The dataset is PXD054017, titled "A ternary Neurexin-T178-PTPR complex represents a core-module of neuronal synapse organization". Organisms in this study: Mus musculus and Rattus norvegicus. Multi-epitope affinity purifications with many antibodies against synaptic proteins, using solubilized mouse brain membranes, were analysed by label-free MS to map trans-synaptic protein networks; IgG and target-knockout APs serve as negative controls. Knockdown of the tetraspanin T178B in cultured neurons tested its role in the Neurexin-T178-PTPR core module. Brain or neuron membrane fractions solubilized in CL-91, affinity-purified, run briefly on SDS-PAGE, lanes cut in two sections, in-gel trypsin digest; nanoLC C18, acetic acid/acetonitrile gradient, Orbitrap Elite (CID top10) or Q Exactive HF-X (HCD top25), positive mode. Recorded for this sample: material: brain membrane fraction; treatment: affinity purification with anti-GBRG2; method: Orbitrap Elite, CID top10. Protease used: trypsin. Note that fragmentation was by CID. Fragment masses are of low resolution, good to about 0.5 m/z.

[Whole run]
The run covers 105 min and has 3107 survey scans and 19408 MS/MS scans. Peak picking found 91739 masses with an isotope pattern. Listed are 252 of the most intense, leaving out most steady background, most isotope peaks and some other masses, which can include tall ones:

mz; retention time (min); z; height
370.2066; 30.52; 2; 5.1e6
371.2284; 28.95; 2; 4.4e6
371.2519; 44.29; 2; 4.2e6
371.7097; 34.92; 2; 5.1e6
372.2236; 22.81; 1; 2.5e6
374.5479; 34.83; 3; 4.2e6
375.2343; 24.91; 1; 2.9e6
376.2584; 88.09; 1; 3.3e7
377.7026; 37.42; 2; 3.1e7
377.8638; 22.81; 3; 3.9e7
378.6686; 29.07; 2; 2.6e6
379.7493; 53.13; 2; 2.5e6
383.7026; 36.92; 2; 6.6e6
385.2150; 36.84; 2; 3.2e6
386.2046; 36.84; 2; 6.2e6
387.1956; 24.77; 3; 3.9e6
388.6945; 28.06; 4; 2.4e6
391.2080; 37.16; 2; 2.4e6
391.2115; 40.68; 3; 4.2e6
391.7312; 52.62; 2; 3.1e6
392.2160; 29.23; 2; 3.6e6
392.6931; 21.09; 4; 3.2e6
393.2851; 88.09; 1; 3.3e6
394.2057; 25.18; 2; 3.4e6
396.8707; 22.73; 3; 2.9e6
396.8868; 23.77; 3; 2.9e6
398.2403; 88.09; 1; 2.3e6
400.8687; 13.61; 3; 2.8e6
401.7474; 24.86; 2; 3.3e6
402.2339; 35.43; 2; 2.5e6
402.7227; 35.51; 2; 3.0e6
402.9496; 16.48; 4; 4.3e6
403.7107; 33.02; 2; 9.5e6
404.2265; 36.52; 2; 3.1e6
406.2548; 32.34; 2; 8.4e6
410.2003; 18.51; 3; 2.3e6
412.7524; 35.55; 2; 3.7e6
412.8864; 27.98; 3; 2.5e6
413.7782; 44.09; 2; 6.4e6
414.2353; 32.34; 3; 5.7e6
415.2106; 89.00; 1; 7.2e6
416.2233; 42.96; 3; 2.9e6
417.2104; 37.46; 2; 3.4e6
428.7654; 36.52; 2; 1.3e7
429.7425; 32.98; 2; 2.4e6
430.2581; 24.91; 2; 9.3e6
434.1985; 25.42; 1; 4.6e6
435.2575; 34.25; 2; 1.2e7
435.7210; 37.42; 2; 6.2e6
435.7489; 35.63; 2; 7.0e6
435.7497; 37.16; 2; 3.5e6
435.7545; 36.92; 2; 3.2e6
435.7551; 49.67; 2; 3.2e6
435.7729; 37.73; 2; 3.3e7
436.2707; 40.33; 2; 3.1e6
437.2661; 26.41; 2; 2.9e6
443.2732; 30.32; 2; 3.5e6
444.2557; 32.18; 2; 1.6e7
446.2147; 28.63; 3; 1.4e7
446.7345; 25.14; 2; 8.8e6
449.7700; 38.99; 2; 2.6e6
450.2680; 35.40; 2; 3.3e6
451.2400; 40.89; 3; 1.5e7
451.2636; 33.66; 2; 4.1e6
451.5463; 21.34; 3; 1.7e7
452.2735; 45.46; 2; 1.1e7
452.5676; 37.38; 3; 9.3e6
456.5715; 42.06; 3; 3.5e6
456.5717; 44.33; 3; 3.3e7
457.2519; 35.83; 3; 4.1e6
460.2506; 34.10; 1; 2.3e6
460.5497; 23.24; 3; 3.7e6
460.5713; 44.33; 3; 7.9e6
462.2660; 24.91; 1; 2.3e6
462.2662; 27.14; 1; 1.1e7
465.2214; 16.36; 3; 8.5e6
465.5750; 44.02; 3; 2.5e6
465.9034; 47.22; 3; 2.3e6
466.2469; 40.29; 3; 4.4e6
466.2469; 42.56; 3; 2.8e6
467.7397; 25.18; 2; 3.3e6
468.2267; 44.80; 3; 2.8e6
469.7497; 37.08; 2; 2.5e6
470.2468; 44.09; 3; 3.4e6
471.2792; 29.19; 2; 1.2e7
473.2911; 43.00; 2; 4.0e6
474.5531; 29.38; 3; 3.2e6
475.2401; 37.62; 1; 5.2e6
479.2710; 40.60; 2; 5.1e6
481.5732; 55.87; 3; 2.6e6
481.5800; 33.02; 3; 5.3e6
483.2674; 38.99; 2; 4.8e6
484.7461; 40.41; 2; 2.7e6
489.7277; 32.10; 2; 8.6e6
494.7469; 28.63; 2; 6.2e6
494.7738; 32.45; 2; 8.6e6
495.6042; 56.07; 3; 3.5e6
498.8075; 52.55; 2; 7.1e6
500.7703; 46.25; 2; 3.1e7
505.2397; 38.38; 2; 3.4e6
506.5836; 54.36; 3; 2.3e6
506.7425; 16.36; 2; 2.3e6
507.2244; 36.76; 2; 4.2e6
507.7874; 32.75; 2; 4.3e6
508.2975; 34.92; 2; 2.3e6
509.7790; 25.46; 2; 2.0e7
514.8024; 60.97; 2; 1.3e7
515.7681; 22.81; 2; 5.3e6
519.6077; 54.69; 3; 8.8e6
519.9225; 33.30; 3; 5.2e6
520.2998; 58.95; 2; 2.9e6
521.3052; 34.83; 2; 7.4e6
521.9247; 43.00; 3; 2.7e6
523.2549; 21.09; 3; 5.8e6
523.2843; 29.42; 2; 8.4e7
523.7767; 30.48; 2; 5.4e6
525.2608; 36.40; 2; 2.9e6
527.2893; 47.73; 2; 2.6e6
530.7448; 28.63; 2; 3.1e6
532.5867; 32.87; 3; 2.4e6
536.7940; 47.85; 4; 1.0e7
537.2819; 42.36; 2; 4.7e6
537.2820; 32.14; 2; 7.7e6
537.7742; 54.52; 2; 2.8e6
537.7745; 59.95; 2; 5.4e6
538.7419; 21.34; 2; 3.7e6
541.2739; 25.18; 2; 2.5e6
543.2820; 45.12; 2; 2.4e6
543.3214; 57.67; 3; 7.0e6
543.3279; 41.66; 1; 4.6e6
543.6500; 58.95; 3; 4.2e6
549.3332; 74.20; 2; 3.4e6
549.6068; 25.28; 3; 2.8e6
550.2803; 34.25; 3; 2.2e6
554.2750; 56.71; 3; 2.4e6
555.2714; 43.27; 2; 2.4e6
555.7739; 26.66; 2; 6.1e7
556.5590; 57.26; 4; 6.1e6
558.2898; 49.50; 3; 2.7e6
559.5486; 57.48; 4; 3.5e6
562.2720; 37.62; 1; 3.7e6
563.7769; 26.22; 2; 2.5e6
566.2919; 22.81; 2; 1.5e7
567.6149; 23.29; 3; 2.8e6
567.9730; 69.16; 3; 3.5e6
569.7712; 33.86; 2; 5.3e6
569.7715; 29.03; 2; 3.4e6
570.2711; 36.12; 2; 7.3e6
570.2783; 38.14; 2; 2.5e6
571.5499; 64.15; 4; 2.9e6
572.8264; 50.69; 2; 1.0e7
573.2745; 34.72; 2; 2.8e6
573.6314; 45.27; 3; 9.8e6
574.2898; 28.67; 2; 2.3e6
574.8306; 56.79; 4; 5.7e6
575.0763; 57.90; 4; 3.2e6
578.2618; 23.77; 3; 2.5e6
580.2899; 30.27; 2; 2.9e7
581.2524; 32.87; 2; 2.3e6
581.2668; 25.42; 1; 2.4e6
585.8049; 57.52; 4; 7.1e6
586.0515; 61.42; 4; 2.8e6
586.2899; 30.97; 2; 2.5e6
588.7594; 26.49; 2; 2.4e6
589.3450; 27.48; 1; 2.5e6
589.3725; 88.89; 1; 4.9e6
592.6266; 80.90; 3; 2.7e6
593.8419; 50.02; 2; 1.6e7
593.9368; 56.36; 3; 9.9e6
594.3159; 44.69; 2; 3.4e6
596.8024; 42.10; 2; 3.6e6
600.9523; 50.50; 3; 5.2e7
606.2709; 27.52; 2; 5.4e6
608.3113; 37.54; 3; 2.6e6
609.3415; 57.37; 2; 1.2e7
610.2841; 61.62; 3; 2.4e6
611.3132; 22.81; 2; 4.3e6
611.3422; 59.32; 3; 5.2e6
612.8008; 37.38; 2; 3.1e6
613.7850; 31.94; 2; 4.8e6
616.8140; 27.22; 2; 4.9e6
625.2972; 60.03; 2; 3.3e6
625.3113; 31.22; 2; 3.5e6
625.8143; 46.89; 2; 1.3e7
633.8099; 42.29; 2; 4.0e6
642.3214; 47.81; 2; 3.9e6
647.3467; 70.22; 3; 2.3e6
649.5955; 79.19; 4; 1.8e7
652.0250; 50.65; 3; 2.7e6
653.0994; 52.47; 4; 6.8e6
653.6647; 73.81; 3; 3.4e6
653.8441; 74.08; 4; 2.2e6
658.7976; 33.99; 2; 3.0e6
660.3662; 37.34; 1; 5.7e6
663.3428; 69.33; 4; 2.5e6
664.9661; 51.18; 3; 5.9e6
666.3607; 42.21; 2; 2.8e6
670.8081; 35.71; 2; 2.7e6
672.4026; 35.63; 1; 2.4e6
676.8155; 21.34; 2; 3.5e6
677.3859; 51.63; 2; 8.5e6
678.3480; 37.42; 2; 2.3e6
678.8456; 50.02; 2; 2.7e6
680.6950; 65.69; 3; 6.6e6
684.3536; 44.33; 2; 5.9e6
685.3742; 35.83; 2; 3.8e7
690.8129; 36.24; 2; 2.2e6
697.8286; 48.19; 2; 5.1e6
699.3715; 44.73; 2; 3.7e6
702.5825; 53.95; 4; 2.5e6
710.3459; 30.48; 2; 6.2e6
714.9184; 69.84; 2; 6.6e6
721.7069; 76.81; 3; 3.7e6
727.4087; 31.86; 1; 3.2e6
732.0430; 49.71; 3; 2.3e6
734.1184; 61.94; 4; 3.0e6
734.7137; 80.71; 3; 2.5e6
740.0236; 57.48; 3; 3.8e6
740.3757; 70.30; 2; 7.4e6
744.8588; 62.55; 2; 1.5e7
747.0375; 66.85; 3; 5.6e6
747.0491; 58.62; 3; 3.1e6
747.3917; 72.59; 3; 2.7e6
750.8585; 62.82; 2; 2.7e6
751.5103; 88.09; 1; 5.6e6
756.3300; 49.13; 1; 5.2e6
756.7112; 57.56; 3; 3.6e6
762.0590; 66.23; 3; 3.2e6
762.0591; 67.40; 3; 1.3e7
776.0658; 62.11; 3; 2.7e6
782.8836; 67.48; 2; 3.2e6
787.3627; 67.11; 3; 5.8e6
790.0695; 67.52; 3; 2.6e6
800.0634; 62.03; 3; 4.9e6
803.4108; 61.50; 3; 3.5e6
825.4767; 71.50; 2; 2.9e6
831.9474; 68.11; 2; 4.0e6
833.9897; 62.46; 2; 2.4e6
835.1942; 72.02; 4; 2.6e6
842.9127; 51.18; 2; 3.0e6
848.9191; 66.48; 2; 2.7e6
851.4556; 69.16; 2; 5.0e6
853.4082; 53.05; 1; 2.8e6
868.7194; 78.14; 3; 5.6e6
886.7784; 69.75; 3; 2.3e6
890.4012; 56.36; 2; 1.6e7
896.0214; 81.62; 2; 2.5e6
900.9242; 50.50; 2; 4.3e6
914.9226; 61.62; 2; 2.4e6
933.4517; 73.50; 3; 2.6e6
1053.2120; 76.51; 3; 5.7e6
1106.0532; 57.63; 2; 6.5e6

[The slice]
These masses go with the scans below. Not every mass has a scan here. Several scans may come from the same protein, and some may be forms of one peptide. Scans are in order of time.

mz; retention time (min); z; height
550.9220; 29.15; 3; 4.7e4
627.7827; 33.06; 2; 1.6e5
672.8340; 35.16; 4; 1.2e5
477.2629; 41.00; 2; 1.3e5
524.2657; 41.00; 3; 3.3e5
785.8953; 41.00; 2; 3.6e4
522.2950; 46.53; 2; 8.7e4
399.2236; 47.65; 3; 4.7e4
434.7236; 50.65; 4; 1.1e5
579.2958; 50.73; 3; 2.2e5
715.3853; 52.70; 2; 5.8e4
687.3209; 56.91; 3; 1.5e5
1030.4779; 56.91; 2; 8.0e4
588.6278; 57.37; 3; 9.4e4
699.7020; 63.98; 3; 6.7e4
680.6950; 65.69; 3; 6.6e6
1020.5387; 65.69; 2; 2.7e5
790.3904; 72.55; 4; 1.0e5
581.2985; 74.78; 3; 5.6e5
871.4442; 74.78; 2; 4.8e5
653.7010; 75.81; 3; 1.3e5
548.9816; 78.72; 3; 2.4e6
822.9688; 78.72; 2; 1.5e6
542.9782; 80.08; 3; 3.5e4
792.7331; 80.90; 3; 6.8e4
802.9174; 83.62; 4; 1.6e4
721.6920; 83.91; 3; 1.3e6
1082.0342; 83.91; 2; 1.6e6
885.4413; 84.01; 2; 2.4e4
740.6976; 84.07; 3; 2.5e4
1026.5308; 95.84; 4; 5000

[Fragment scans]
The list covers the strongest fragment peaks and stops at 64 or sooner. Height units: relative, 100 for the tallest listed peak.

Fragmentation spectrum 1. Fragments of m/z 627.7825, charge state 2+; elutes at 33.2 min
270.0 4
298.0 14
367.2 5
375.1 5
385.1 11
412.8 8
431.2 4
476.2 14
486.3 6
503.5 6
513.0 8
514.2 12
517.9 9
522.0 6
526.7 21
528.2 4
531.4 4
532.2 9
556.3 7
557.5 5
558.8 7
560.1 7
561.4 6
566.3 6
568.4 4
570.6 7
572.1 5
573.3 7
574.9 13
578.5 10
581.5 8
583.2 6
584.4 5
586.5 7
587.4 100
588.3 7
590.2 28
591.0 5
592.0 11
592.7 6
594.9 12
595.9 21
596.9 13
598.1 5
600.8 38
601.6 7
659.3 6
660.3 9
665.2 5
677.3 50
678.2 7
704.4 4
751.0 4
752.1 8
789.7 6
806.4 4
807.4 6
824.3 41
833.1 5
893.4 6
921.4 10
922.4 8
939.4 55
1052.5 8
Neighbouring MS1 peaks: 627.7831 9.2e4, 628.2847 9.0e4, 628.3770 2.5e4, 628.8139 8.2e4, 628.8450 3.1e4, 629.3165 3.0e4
Labelled peaks: 375.1: y(3) | 476.2: y(4) | 590.2: y(5) | 677.3: y(6) | 824.3: y(7) | 412.8: y(7)^2+ | 939.4: y(8) | 1052.5: y(9) | 526.7: y(9)^2+ | 431.2: b(4) | 665.2: b(6) | 573.3: y(5)-NH3 | 659.3: y(6)-H2O | 660.3: y(6)-NH3 | 806.4: y(7)-H2O | 807.4: y(7)-NH3 | 921.4: y(8)-H2O | 517.9: y(9)-H2O^2+ | 298.0: b(3)-H2O | 591.0: y(5) iso1 | 678.2: y(6) iso1
Plausible peptides:
- DSLS[+27.9949]FSNTNNK | high
From: Complement C1q subcomponent subunit A (C1qa, P98086)

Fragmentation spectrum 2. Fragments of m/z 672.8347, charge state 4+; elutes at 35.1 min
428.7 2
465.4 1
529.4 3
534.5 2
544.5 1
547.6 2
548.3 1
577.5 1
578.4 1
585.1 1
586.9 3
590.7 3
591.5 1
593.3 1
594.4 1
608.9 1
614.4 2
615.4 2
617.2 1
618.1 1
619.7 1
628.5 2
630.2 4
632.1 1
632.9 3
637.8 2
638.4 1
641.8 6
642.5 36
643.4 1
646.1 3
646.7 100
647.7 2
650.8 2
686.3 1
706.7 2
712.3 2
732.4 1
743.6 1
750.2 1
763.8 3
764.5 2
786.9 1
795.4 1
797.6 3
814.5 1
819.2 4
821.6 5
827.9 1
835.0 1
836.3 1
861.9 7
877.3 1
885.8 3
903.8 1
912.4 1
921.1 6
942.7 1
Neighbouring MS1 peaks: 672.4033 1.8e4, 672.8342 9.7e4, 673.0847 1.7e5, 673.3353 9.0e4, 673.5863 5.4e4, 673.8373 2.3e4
Labelled peaks: 646.7: y(11)^2+ | 529.4: b(9)^2+ | 763.8: b(13)^2+
Plausible peptides:
- KPYQLIAQDNEPEKPVAD[+57.0215]SETKM | very low
- KPYQLIAQDNEPEKPVADSETK[+57.0215]M | very low
- KPYQLIAQDNEPEKPVADSE[+57.0215]TKM | very low
- KPYQLIAQDNEPEKPVADSETKM[+57.0215] | very low
These differ only in where the modification sits.
From: Excitatory amino acid transporter 1 (Slc1a3, P56564), if the peptide is right

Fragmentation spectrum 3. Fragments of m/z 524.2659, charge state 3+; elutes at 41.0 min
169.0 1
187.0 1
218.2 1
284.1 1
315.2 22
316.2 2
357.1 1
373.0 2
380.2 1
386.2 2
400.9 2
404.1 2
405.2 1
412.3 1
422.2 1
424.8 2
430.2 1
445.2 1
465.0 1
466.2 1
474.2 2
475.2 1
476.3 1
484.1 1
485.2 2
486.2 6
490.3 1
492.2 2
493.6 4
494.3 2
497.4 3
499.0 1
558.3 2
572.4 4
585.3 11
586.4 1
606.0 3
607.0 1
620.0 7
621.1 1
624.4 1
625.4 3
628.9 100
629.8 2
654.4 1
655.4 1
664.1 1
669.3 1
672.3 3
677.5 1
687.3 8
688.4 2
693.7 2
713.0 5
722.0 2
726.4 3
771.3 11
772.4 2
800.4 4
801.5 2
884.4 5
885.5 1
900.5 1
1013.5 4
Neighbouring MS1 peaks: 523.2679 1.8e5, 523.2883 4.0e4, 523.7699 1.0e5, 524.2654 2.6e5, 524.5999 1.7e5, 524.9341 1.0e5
Labelled peaks: 315.2: y(3) | 558.3: y(5) | 687.3: y(6) | 800.4: y(7) | 486.2: b(4) | 585.3: b(5) | 771.3: b(6) | 884.4: b(7) | 1013.5: b(8) | 628.9: b(10)^2+ | 713.0: b(12)^2+ | 620.0: b(10)-H2O^2+ | 586.4: b(5) iso1 | 688.4: y(6) iso1 | 772.4: b(6) iso1 | 801.5: y(7) iso1 | 885.5: b(7) iso1
Plausible peptides:
- [+27.9949]-RGDEVWIEKDPAK | high
From: Complement C1q subcomponent subunit A (C1qa, P98086)

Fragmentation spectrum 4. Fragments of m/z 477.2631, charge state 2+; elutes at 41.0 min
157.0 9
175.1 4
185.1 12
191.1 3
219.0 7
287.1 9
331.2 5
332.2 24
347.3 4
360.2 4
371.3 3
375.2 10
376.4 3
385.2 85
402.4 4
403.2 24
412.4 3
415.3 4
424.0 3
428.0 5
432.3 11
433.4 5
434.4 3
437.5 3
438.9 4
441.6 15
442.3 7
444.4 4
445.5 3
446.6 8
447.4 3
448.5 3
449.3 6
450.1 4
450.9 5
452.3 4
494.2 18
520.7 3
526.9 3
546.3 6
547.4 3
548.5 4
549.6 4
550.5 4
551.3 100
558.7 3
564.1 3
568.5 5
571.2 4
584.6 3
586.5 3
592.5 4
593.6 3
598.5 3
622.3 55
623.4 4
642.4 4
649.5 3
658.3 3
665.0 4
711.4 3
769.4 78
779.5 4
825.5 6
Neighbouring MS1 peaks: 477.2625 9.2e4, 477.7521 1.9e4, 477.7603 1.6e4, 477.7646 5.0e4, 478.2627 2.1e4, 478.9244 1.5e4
Labelled peaks: 175.1: y(1) | 331.2: y(2) | 494.2: y(3) | 551.3: y(4) | 622.3: y(5) | 769.4: y(6) | 441.6: y(7)^2+ | 185.1: b(2) | 332.2: b(3) | 403.2: b(4) | 779.5: b(7) | 442.3: b(5)-H2O | 375.2: a(4) | 432.3: a(5) | 157.0: a(2) or y(1)-H2O | 385.2: y(6)^2+ or b(4)-H2O
Plausible peptides:
- AIFAGYK[+27.9949]R | high
From: Large ribosomal subunit protein eL33 (Rpl35a, O55142)

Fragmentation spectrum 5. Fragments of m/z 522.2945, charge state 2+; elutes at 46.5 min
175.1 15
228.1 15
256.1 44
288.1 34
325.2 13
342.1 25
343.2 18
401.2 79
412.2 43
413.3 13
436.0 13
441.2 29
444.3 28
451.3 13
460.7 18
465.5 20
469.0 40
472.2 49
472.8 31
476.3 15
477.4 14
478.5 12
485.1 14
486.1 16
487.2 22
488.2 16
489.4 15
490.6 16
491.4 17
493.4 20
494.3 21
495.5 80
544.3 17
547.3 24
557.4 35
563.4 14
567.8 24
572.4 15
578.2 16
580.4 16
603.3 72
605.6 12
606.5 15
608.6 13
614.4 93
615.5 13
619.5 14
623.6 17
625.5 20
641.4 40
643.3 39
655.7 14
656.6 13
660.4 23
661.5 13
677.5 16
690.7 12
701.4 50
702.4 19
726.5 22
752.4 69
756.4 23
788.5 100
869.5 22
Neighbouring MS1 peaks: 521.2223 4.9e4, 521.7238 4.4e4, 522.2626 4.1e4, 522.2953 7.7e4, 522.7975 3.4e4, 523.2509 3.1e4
Labelled peaks: 175.1: y(1) | 288.1: y(2) | 401.2: y(3) | 557.4: y(5) | 614.4: y(6) | 701.4: y(7) | 788.5: y(8) | 444.3: y(9)^2+ | 256.1: b(2) | 487.2: b(5) | 544.3: b(6) | 643.3: b(7) | 756.4: b(8) | 869.5: b(9) | 325.2: b(3)-H2O | 412.2: b(4)-H2O | 228.1: a(2) | 413.3: b(4)-H2O iso1 | 615.5: y(6) iso1 | 702.4: y(7) iso1
Plausible peptides:
- [+27.9949]-QVSSGGVLLR | high
From: Complement C1q subcomponent subunit C (C1qc, Q02105)

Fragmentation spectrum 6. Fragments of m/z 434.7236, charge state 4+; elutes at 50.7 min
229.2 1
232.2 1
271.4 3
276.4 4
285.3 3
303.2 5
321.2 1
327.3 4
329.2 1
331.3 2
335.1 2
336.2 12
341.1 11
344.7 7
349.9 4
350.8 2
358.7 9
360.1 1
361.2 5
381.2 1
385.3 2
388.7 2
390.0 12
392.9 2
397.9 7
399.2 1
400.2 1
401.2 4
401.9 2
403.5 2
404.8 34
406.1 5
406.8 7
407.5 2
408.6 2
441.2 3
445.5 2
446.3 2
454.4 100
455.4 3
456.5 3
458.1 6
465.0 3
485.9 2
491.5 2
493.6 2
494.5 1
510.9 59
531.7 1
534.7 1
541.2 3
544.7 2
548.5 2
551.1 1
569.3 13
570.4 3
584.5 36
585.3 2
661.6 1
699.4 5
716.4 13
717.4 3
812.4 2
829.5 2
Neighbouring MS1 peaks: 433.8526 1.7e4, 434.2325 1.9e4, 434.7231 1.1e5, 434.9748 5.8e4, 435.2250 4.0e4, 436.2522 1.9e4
Labelled peaks: 331.3: y(3) | 404.8: y(7)^2+ | 454.4: y(8)^2+ | 510.9: y(9)^2+ | 341.1: y(9)^3+ | 584.5: y(10)^2+ | 390.0: y(10)^3+ | 441.2: b(4) | 569.3: b(5) | 716.4: b(6) | 358.7: b(6)^2+ | 829.5: b(7) | 699.4: b(6)-NH3 | 570.4: b(5) iso1 | 717.4: b(6) iso1
Plausible peptides:
- THSDQFLVSFKDVGR | very high
From: ATP synthase F(1) complex subunit gamma, mitochondrial (Atp5f1c, Q91VR2)

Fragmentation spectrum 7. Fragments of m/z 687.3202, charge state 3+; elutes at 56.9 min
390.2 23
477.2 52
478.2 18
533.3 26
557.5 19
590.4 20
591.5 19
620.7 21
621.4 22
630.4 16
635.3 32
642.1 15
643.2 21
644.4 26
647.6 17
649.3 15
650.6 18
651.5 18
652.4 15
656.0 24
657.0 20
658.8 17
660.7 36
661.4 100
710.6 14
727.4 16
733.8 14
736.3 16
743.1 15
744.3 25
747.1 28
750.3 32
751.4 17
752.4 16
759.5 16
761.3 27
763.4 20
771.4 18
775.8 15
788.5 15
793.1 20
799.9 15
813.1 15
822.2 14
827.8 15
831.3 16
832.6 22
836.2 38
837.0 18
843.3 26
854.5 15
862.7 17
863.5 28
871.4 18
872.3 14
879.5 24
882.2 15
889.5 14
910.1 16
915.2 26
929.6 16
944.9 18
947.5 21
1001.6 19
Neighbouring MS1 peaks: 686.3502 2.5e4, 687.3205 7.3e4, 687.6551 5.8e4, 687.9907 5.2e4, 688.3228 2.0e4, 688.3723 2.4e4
Labelled peaks: 390.2: y(4) | 477.2: y(5) | 590.4: y(6) | 750.3: y(7) | 879.5: y(8) | 557.5: y(10)^2+ | 650.6: y(12)^2+ | 761.3: b(7) | 947.5: b(9) | 656.0: b(12)^2+ | 836.2: b(15)^2+ | 915.2: b(17)^2+ | 831.3: b(8)-NH3 | 478.2: y(5) iso1 | 751.4: y(7) iso1
Plausible peptides:
- TAFNNNVSVAYEC[+57.0215]LSASGR | high
From: Tubulin polyglutamylase complex subunit 1 (Tpgs1, Q99MS8)

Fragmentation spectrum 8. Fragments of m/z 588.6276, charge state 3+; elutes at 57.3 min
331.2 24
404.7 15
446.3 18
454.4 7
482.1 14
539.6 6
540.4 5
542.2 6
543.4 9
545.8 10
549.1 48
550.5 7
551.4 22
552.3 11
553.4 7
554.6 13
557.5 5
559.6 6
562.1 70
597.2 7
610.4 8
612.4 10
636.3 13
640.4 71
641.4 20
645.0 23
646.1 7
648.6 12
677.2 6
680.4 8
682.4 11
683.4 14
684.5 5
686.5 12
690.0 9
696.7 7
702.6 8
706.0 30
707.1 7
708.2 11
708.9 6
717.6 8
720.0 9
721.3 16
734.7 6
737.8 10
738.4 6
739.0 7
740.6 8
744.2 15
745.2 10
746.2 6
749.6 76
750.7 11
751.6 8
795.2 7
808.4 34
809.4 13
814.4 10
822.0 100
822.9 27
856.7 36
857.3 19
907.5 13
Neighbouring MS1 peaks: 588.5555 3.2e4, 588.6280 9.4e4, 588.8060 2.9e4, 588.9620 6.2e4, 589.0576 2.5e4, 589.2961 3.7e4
Relative to scan 6, this peptide measures about 28.00 Da heavier. Shared peaks include scan 6's y(3), y(7)^2+ and y(8)^2+. Moved by the same mass: scan 6's b(5) to 597.2, b(6) to 744.2, b(7) to 857.3.
Labelled peaks: 331.2: y(3) | 446.3: y(4) | 721.3: y(6) | 808.4: y(7) | 404.7: y(7)^2+ | 907.5: y(8) | 454.4: y(8)^2+ | 648.6: y(11)^2+ | 706.0: y(12)^2+ | 749.6: y(13)^2+ | 597.2: b(5) | 744.2: b(6) | 857.3: b(7) | 717.6: b(12)^2+ | 809.4: y(7) iso1
Plausible peptides:
- [+27.9949]-THSDQFLVSFKDVGR | moderate
- T[+27.9949]HSDQFLVSFKDVGR | very low
These differ only in where the modification sits.
From: ATP synthase F(1) complex subunit gamma, mitochondrial (Atp5f1c, Q91VR2)

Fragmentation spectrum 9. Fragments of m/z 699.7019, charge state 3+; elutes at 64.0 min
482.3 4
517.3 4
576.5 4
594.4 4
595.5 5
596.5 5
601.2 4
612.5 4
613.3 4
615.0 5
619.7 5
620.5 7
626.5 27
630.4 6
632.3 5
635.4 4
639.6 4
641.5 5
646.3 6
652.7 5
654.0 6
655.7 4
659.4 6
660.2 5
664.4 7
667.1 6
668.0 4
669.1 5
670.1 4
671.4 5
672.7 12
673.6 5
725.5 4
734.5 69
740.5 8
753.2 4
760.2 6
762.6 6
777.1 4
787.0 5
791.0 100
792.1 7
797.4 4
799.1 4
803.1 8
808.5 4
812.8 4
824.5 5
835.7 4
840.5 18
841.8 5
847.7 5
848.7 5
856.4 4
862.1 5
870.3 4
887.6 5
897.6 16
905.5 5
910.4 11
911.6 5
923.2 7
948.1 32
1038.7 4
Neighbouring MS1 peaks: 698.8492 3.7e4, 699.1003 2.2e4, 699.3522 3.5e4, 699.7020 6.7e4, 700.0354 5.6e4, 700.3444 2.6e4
Labelled peaks: 641.5: y(5) | 740.5: y(6) | 910.4: y(8) | 1038.7: y(10) | 734.5: y(14)^2+ | 791.0: y(15)^2+ | 840.5: y(16)^2+ | 897.6: y(17)^2+ | 948.1: y(18)^2+ | 517.3: b(5) | 630.4: b(6) | 626.5: y(18)-H2O^3+ | 911.6: y(8) iso1
Plausible peptides:
- TTTNVLGD[+57.0215]SLGAGIVEHLSR | moderate
From: Excitatory amino acid transporter 1 (Slc1a3, P56564), if the peptide is right

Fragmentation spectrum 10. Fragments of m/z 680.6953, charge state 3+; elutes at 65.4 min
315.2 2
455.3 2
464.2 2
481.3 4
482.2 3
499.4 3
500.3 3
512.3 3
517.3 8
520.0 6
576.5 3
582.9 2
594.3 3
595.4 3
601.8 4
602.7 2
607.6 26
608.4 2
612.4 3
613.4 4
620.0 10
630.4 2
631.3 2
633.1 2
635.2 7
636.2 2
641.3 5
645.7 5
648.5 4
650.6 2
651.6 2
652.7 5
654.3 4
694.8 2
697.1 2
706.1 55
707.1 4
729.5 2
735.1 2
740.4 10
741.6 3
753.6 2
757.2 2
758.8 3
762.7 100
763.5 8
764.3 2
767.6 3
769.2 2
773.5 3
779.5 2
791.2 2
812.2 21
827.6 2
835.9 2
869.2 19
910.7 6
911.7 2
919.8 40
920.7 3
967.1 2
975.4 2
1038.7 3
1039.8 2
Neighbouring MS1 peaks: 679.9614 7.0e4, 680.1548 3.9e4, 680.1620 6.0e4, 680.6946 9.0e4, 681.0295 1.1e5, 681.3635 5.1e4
Labelled peaks: 512.3: y(4) | 641.3: y(5) | 740.4: y(6) | 1038.7: y(10) | 520.0: y(10)^2+ | 576.5: y(11)^2+ | 620.0: y(12)^2+ | 706.1: y(14)^2+ | 762.7: y(15)^2+ | 812.2: y(16)^2+ | 869.2: y(17)^2+ | 919.8: y(18)^2+ | 517.3: b(5) | 630.4: b(6) | 594.3: b(13)^2+ | 607.6: y(18)-H2O^3+ | 500.3: b(5)-NH3 | 612.4: b(6)-H2O | 741.6: y(6) iso1 | 1039.8: y(10) iso1
Plausible peptides:
- TTTNVLGDSLGAGIVEHLSR | very high
From: Excitatory amino acid transporter 1 (Slc1a3, P56564)

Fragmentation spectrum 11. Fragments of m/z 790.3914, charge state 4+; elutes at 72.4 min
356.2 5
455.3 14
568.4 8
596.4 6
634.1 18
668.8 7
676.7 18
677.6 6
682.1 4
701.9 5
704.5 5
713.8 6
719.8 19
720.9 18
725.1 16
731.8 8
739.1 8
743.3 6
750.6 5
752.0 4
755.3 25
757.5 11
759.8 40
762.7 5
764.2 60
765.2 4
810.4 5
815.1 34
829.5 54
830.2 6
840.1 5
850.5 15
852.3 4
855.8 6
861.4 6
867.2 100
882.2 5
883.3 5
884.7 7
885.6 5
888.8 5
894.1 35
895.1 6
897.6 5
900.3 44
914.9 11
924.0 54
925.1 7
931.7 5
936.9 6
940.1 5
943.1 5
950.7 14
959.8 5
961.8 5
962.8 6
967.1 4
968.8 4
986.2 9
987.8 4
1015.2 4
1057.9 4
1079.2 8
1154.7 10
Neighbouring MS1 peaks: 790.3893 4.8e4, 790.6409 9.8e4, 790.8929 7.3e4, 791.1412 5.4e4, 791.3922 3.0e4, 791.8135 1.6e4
Labelled peaks: none made
Plausible peptides: no peptide assigned

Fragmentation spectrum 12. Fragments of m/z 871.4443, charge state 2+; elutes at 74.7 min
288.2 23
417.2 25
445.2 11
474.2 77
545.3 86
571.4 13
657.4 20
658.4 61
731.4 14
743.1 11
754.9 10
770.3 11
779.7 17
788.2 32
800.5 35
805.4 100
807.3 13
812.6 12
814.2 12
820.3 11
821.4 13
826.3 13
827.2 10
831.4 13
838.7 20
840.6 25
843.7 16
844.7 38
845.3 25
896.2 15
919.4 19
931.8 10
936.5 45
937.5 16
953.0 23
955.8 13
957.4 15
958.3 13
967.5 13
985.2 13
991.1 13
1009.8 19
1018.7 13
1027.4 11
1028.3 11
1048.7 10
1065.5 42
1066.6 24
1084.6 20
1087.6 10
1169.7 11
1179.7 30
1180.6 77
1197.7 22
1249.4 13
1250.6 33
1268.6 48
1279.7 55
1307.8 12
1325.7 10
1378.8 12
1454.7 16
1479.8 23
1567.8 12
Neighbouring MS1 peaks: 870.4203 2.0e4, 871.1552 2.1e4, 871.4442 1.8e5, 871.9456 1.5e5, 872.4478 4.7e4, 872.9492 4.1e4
Labelled peaks: 288.2: y(2) | 417.2: y(3) | 474.2: y(4) | 545.3: y(5) | 658.4: y(6) | 805.4: y(7) | 936.5: y(8) | 1065.5: y(9) | 1180.6: y(10) | 1279.7: y(11) | 1378.8: y(12) | 1479.8: y(13) | 937.5: b(8) | 1084.6: b(9) | 1197.7: b(10) | 1268.6: b(11) | 1325.7: b(12) | 1454.7: b(13) | 1567.8: b(14) | 445.2: b(4)-H2O | 919.4: b(8)-H2O | 1179.7: b(10)-H2O | 1250.6: b(11)-H2O | 1066.6: y(9) iso1
Plausible peptides:
- VYTVVDEMFLAGEIR | very high
From: AP-2 complex subunit sigma (Ap2s1, P62743)

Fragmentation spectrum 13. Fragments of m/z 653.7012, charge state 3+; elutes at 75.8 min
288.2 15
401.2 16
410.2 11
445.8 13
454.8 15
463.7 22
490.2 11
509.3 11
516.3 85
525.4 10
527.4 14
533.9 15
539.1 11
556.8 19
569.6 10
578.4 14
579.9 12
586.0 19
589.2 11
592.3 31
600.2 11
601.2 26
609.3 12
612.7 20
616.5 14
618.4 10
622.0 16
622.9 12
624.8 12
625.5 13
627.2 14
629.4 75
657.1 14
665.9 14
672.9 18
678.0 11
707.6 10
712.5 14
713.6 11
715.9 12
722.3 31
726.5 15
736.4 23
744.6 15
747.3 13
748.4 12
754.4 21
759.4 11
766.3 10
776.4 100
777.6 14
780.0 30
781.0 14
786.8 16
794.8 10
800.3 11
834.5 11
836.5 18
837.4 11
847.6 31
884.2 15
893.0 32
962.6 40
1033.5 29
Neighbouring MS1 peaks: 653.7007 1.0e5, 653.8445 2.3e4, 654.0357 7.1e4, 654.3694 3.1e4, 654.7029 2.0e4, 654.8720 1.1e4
Labelled peaks: 288.2: y(2) | 401.2: y(3) | 516.3: y(4) | 629.4: y(5) | 776.4: y(6) | 847.6: y(7) | 962.6: y(8) | 1033.5: y(9) | 527.4: b(5) | 754.4: b(7) | 463.7: b(9)^2+ | 556.8: b(11)^2+ | 592.3: b(12)^2+ | 665.9: b(13)^2+ | 722.3: b(14)^2+ | 780.0: b(15)^2+ | 836.5: b(16)^2+ | 893.0: b(17)^2+ | 759.4: y(6)-NH3 | 410.2: b(4)-H2O | 509.3: b(5)-H2O | 736.4: b(7)-H2O | 777.6: y(6) iso1
Plausible peptides:
- EGKIVQVTAADAFLDLIR | very high
From: Excitatory amino acid transporter 1 (Slc1a3, P56564)

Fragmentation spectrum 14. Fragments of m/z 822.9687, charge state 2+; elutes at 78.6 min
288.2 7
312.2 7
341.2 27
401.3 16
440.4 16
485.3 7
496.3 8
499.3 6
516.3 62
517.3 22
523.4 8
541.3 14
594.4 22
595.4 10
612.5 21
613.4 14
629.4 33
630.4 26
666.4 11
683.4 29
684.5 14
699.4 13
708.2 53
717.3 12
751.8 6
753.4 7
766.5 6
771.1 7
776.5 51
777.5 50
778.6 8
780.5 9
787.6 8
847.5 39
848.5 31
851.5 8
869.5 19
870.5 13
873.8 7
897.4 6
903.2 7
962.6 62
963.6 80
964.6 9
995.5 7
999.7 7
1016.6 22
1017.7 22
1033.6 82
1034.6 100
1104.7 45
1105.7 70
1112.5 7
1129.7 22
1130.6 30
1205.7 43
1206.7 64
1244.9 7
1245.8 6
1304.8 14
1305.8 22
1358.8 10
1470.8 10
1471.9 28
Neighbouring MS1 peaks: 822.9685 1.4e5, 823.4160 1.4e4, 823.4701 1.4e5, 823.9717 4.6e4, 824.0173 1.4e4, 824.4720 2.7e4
Compared with scan 13, the neutral mass is about 314.16 Da lighter. The peaks in common include that scan's y(2), y(3), y(4), y(5), y(6), y(7), y(8) and y(9). Moved by the same mass: scan 13's b(7) to 440.4 (b(4) here).
Labelled peaks: 288.2: y(2) | 401.3: y(3) | 516.3: y(4) | 629.4: y(5) | 776.5: y(6) | 847.5: y(7) | 962.6: y(8) | 1033.6: y(9) | 1104.7: y(10) | 1205.7: y(11) | 1304.8: y(12) | 766.5: y(14)^2+ | 341.2: b(3) | 440.4: b(4) | 541.3: b(5) | 612.5: b(6) | 683.4: b(7) | 869.5: b(9) | 1016.6: b(10) | 1129.7: b(11) | 1470.8: b(14) | 499.3: y(4)-NH3 | 523.4: b(5)-H2O | 594.4: b(6)-H2O | 666.4: b(7)-NH3 | 780.5: b(8)-H2O | 851.5: b(9)-H2O | 1112.5: b(11)-NH3 | 684.5: b(7) iso1 | 870.5: b(9) iso1
Plausible peptides:
- IVQVTAADAFLDLIR | very high
From: Excitatory amino acid transporter 1 (Slc1a3, P56564)

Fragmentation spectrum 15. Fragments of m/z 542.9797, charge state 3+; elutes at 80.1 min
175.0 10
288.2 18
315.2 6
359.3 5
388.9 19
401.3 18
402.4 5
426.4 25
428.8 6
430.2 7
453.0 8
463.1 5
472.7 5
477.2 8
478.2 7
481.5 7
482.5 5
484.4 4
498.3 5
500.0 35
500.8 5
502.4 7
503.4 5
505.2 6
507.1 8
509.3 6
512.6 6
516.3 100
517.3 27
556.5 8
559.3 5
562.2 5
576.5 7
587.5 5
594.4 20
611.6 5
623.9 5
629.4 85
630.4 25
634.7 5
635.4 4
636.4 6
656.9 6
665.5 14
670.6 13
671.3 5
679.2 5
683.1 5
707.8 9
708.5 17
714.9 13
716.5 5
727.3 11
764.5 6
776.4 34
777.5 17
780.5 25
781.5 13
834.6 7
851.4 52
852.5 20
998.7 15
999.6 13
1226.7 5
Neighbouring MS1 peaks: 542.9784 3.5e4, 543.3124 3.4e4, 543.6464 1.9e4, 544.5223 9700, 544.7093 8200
Relative to scan 14, this peptide measures about 18.01 Da lighter. Recurring here: that scan's y(2), y(3), y(4), y(5) and y(6). Moved by the same mass: that scan's b(6) to 594.4, b(7) to 665.5, b(9) to 851.4, b(10) to 998.7.
Labelled peaks: 175.0: y(1) | 288.2: y(2) | 401.3: y(3) | 516.3: y(4) | 629.4: y(5) | 315.2: y(5)^2+ | 776.4: y(6) | 388.9: y(6)^2+ | 707.8: y(13)^2+ | 594.4: b(6) | 665.5: b(7) | 780.5: b(8) | 851.4: b(9) | 426.4: b(9)^2+ | 998.7: b(10) | 500.0: b(10)^2+ | 556.5: b(11)^2+ | 1226.7: b(12) | 670.6: b(13)^2+ | 727.3: b(14)^2+ | 498.3: y(4)-H2O | 402.4: y(3) iso1 | 630.4: y(5) iso1 | 777.5: y(6) iso1 | 781.5: b(8) iso1 | 852.5: b(9) iso1
Plausible peptides:
- IVQVT[-18.0106]AADAFLDLIR | high
From: Excitatory amino acid transporter 1 (Slc1a3, P56564)

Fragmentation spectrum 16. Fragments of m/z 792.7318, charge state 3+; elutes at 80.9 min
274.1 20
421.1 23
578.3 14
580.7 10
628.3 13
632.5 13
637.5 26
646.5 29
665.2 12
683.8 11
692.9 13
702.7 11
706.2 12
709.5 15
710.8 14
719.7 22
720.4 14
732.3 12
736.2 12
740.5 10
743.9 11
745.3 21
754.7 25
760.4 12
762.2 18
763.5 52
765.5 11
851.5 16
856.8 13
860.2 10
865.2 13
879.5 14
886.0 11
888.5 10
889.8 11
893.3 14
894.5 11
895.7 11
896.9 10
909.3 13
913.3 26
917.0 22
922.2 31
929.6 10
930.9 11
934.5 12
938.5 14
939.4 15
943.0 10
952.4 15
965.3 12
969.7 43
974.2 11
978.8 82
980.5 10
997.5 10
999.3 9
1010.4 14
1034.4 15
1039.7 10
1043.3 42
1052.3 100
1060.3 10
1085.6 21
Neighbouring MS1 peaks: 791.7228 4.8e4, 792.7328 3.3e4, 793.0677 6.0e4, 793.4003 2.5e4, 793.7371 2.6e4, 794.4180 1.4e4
Labelled peaks: 274.1: y(3) | 421.1: y(4) | 851.5: y(8) | 938.5: y(9) | 1085.6: y(10) | 646.5: b(12)^2+ | 763.5: b(14)^2+ | 922.2: b(17)^2+ | 978.8: b(18)^2+ | 1052.3: b(19)^2+ | 969.7: b(18)-H2O^2+ | 1043.3: b(19)-H2O^2+
Plausible peptides:
- GRIYQGTEADSIFSGFLIFPSA | high
From: Complement C1q subcomponent subunit A (C1qa, P98086)

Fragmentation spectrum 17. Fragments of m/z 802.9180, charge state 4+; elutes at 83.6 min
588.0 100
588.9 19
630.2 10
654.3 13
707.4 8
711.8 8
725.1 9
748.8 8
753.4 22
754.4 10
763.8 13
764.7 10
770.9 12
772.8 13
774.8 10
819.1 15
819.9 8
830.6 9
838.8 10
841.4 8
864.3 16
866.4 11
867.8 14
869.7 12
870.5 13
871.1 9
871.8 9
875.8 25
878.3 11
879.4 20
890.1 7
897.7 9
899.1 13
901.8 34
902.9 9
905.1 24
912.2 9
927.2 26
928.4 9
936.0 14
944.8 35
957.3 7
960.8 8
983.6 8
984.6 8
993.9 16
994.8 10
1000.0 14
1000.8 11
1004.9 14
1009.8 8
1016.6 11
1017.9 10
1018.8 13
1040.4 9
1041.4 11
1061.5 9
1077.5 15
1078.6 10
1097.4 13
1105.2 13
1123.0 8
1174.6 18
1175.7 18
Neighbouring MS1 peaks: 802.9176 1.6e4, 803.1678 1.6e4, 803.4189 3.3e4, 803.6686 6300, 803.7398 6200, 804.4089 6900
Labelled peaks: 654.3: y(5) | 753.4: y(6) | 866.4: y(7) | 1077.5: y(9) | 1174.6: y(10) | 588.0: y(10)^2+ | 1097.4: y(18)^2+ | 890.1: y(23)^3+ | 1016.6: b(10) | 871.1: b(16)^2+ | 944.8: b(17)^2+ | 754.4: y(6) iso1 | 1078.6: y(9) iso1
Plausible peptides:
- IVQVTAADAFLDLIRNM[+15.9949]FPPNLVEAC[+57.0215]FK | high
From: Excitatory amino acid transporter 1 (Slc1a3, P56564)

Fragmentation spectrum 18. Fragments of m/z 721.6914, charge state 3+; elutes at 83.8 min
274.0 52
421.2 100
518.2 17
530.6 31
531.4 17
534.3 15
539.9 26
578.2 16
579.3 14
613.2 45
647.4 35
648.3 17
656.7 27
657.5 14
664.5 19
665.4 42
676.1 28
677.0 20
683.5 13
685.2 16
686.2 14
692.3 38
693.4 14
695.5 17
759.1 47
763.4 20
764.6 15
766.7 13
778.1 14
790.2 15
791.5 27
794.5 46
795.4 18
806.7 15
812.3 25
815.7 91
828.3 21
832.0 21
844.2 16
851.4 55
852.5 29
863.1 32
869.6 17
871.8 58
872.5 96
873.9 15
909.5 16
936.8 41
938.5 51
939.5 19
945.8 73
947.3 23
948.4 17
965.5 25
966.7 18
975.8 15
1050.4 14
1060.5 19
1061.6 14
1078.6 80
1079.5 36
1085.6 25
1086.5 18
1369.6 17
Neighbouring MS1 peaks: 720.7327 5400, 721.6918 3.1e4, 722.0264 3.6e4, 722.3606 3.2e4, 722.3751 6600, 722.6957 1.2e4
Compared with scan 16, this peptide measures about 213.12 Da lighter. Shared peaks include scan 16's y(3), y(4), y(8), y(9) and y(10). Shifted by that mass, divided by the ion's charge: scan 16's b(12)^2+ to 539.9 (b(10)^2+ here), b(17)^2+ to 815.7 (b(15)^2+ here), b(18)^2+ to 871.8 (b(16)^2+ here), b(19)^2+ to 945.8 (b(17)^2+ here).
Labelled peaks: 274.0: y(3) | 421.2: y(4) | 534.3: y(5) | 647.4: y(6) | 794.5: y(7) | 851.4: y(8) | 938.5: y(9) | 1085.6: y(10) | 692.3: b(6) | 763.4: b(7) | 965.5: b(9) | 1078.6: b(10) | 539.9: b(10)^2+ | 613.2: b(11)^2+ | 1369.6: b(13) | 685.2: b(13)^2+ | 759.1: b(14)^2+ | 815.7: b(15)^2+ | 871.8: b(16)^2+ | 945.8: b(17)^2+ | 947.3: b(9)-H2O | 1060.5: b(10)-H2O | 863.1: b(16)-H2O^2+ | 648.3: y(6) iso1 | 693.4: b(6) iso1 | 795.4: y(7) iso1 | 852.5: y(8) iso1 | 939.5: y(9) iso1 | 966.7: b(9) iso1 | 1061.6: b(10)-H2O iso1 | 1079.5: b(10) iso1 | 1086.5: y(10) iso1
Plausible peptides:
- IYQGTEADSIFSGFLIFPSA | very high
From: Complement C1q subcomponent subunit A (C1qa, P98086)

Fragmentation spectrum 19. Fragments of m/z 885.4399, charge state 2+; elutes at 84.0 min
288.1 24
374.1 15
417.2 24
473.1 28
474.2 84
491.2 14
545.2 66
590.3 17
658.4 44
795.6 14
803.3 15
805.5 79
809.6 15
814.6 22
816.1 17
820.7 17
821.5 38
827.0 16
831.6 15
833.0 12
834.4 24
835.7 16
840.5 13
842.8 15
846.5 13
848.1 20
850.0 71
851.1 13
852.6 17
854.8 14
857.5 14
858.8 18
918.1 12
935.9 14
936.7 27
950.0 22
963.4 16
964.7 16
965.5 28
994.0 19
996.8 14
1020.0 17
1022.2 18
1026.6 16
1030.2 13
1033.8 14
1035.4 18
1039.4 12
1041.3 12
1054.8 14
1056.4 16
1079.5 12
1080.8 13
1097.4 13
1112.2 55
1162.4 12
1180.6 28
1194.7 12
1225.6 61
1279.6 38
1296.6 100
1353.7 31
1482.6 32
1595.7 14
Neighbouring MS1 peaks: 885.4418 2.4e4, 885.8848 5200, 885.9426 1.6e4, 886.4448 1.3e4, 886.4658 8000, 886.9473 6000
Relative to scan 12, the neutral mass is about 27.99 Da heavier. Shared peaks include scan 12's y(2), y(3), y(4), y(5), y(6), y(7), y(10) and y(11). Shifted by that mass: scan 12's b(8) to 965.5, b(10) to 1225.6, b(11) to 1296.6, b(12) to 1353.7, b(13) to 1482.6.
Labelled peaks: 288.1: y(2) | 417.2: y(3) | 474.2: y(4) | 545.2: y(5) | 658.4: y(6) | 805.5: y(7) | 1180.6: y(10) | 1279.6: y(11) | 491.2: b(4) | 590.3: b(5) | 834.4: b(7) | 965.5: b(8) | 1225.6: b(10) | 1296.6: b(11) | 1353.7: b(12) | 1482.6: b(13) | 1595.7: b(14)
Plausible peptides:
- [+27.9949]-VYTVVDEMFLAGEIR | high
From: AP-2 complex subunit sigma (Ap2s1, P62743)

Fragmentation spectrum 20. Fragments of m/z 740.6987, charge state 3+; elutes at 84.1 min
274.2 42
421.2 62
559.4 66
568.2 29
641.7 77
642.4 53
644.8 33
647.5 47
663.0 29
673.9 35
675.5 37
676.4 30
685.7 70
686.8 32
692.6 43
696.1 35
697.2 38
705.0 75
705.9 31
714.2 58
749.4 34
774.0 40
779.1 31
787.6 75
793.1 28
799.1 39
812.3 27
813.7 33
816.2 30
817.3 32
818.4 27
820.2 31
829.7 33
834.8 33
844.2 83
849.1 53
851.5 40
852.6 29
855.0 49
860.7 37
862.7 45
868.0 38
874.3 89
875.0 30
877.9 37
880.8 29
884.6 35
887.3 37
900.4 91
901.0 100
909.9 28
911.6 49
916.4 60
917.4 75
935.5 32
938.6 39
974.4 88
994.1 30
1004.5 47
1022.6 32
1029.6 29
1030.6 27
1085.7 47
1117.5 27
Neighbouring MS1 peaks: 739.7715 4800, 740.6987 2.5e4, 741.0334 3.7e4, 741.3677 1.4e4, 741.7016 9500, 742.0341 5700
Labelled peaks: 274.2: y(3) | 421.2: y(4) | 647.5: y(6) | 851.5: y(8) | 938.6: y(9) | 1085.7: y(10) | 749.4: b(6) | 935.5: b(8) | 568.2: b(10)^2+ | 685.7: b(12)^2+ | 714.2: b(13)^2+ | 787.6: b(14)^2+ | 844.2: b(15)^2+ | 974.4: b(17)^2+ | 1117.5: b(10)-H2O | 1022.6: b(18)^2+ or b(9)
Plausible peptides:
- IYQGTE[+57.0215]ADSIFSGFLIFPSA | very low
- [+57.0215]-IYQGTEADSIFSGFLIFPSA | very low
- IYQGTEAD[+57.0215]SIFSGFLIFPSA | very low
These differ only in where the modification sits.
From: Complement C1q subcomponent subunit A (C1qa, P98086), if the peptide is right

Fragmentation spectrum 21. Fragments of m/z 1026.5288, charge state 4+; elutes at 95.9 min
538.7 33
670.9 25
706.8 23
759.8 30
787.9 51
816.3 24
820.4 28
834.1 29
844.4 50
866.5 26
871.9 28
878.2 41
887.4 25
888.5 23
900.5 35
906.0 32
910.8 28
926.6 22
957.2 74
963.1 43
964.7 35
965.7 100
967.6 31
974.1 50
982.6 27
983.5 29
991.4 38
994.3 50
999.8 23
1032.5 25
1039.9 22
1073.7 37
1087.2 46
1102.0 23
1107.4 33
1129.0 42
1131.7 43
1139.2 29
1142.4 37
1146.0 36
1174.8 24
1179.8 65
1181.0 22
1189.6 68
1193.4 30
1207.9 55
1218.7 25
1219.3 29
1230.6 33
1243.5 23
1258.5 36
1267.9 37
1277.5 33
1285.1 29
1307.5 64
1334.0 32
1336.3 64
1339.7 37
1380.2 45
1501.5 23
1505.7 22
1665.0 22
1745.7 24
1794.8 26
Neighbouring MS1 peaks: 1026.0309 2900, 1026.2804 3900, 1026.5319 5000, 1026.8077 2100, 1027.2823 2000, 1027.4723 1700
Labelled peaks: none made
Plausible peptides: not identified

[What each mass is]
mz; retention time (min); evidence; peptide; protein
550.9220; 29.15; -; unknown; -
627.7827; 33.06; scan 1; DSLS[+27.9949]FSNTNNK; C1qa
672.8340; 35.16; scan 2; KPYQLIAQDNEPEKPVAD[+57.0215]SETKM (only a guess); Slc1a3, if the peptide is right
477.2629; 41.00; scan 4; AIFAGYK[+27.9949]R; Rpl35a
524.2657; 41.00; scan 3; [+27.9949]-RGDEVWIEKDPAK; C1qa
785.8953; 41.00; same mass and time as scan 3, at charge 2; [+27.9949]-RGDEVWIEKDPAK; C1qa
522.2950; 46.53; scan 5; [+27.9949]-QVSSGGVLLR; C1qc
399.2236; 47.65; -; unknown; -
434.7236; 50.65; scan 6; THSDQFLVSFKDVGR; Atp5f1c
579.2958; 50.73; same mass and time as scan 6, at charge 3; THSDQFLVSFKDVGR; Atp5f1c
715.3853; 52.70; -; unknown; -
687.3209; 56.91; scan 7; TAFNNNVSVAYEC[+57.0215]LSASGR; Tpgs1
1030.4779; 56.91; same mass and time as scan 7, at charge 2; TAFNNNVSVAYEC[+57.0215]LSASGR; Tpgs1
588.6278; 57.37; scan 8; [+27.9949]-THSDQFLVSFKDVGR (site uncertain); Atp5f1c
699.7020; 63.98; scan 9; TTTNVLGD[+57.0215]SLGAGIVEHLSR (uncertain); Slc1a3, if the peptide is right
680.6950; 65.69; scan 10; TTTNVLGDSLGAGIVEHLSR; Slc1a3
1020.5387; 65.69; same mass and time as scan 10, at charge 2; TTTNVLGDSLGAGIVEHLSR; Slc1a3
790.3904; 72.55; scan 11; unknown; -
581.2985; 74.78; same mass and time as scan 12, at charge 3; VYTVVDEMFLAGEIR; Ap2s1
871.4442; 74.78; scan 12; VYTVVDEMFLAGEIR; Ap2s1
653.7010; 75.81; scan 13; EGKIVQVTAADAFLDLIR; Slc1a3
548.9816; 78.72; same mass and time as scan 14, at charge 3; IVQVTAADAFLDLIR; Slc1a3
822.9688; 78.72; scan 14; IVQVTAADAFLDLIR; Slc1a3
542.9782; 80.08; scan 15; IVQVT[-18.0106]AADAFLDLIR; Slc1a3
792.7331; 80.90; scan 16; GRIYQGTEADSIFSGFLIFPSA; C1qa
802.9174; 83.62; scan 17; IVQVTAADAFLDLIRNM[+15.9949]FPPNLVEAC[+57.0215]FK; Slc1a3
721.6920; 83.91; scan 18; IYQGTEADSIFSGFLIFPSA; C1qa
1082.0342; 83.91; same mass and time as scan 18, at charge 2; IYQGTEADSIFSGFLIFPSA; C1qa
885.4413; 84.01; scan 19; [+27.9949]-VYTVVDEMFLAGEIR; Ap2s1
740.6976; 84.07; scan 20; IYQGTE[+57.0215]ADSIFSGFLIFPSA (only a guess); C1qa, if the peptide is right
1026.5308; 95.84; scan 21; unknown; -

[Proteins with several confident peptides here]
- Scans 1, 3, 16 and 18: 4 peptides of Complement C1q subcomponent subunit A (C1qa, P98086). These scans cover residues 185-195 and 211-245 of its 245 residues. Scan 20 may belong here too.
- Scans 10, 13, 14, 15 and 17: 4 peptides of Excitatory amino acid transporter 1 (Slc1a3, P56564). These scans cover residues 158-188 and 480-499 of its 543 residues. Scans 2 and 9 may belong here too.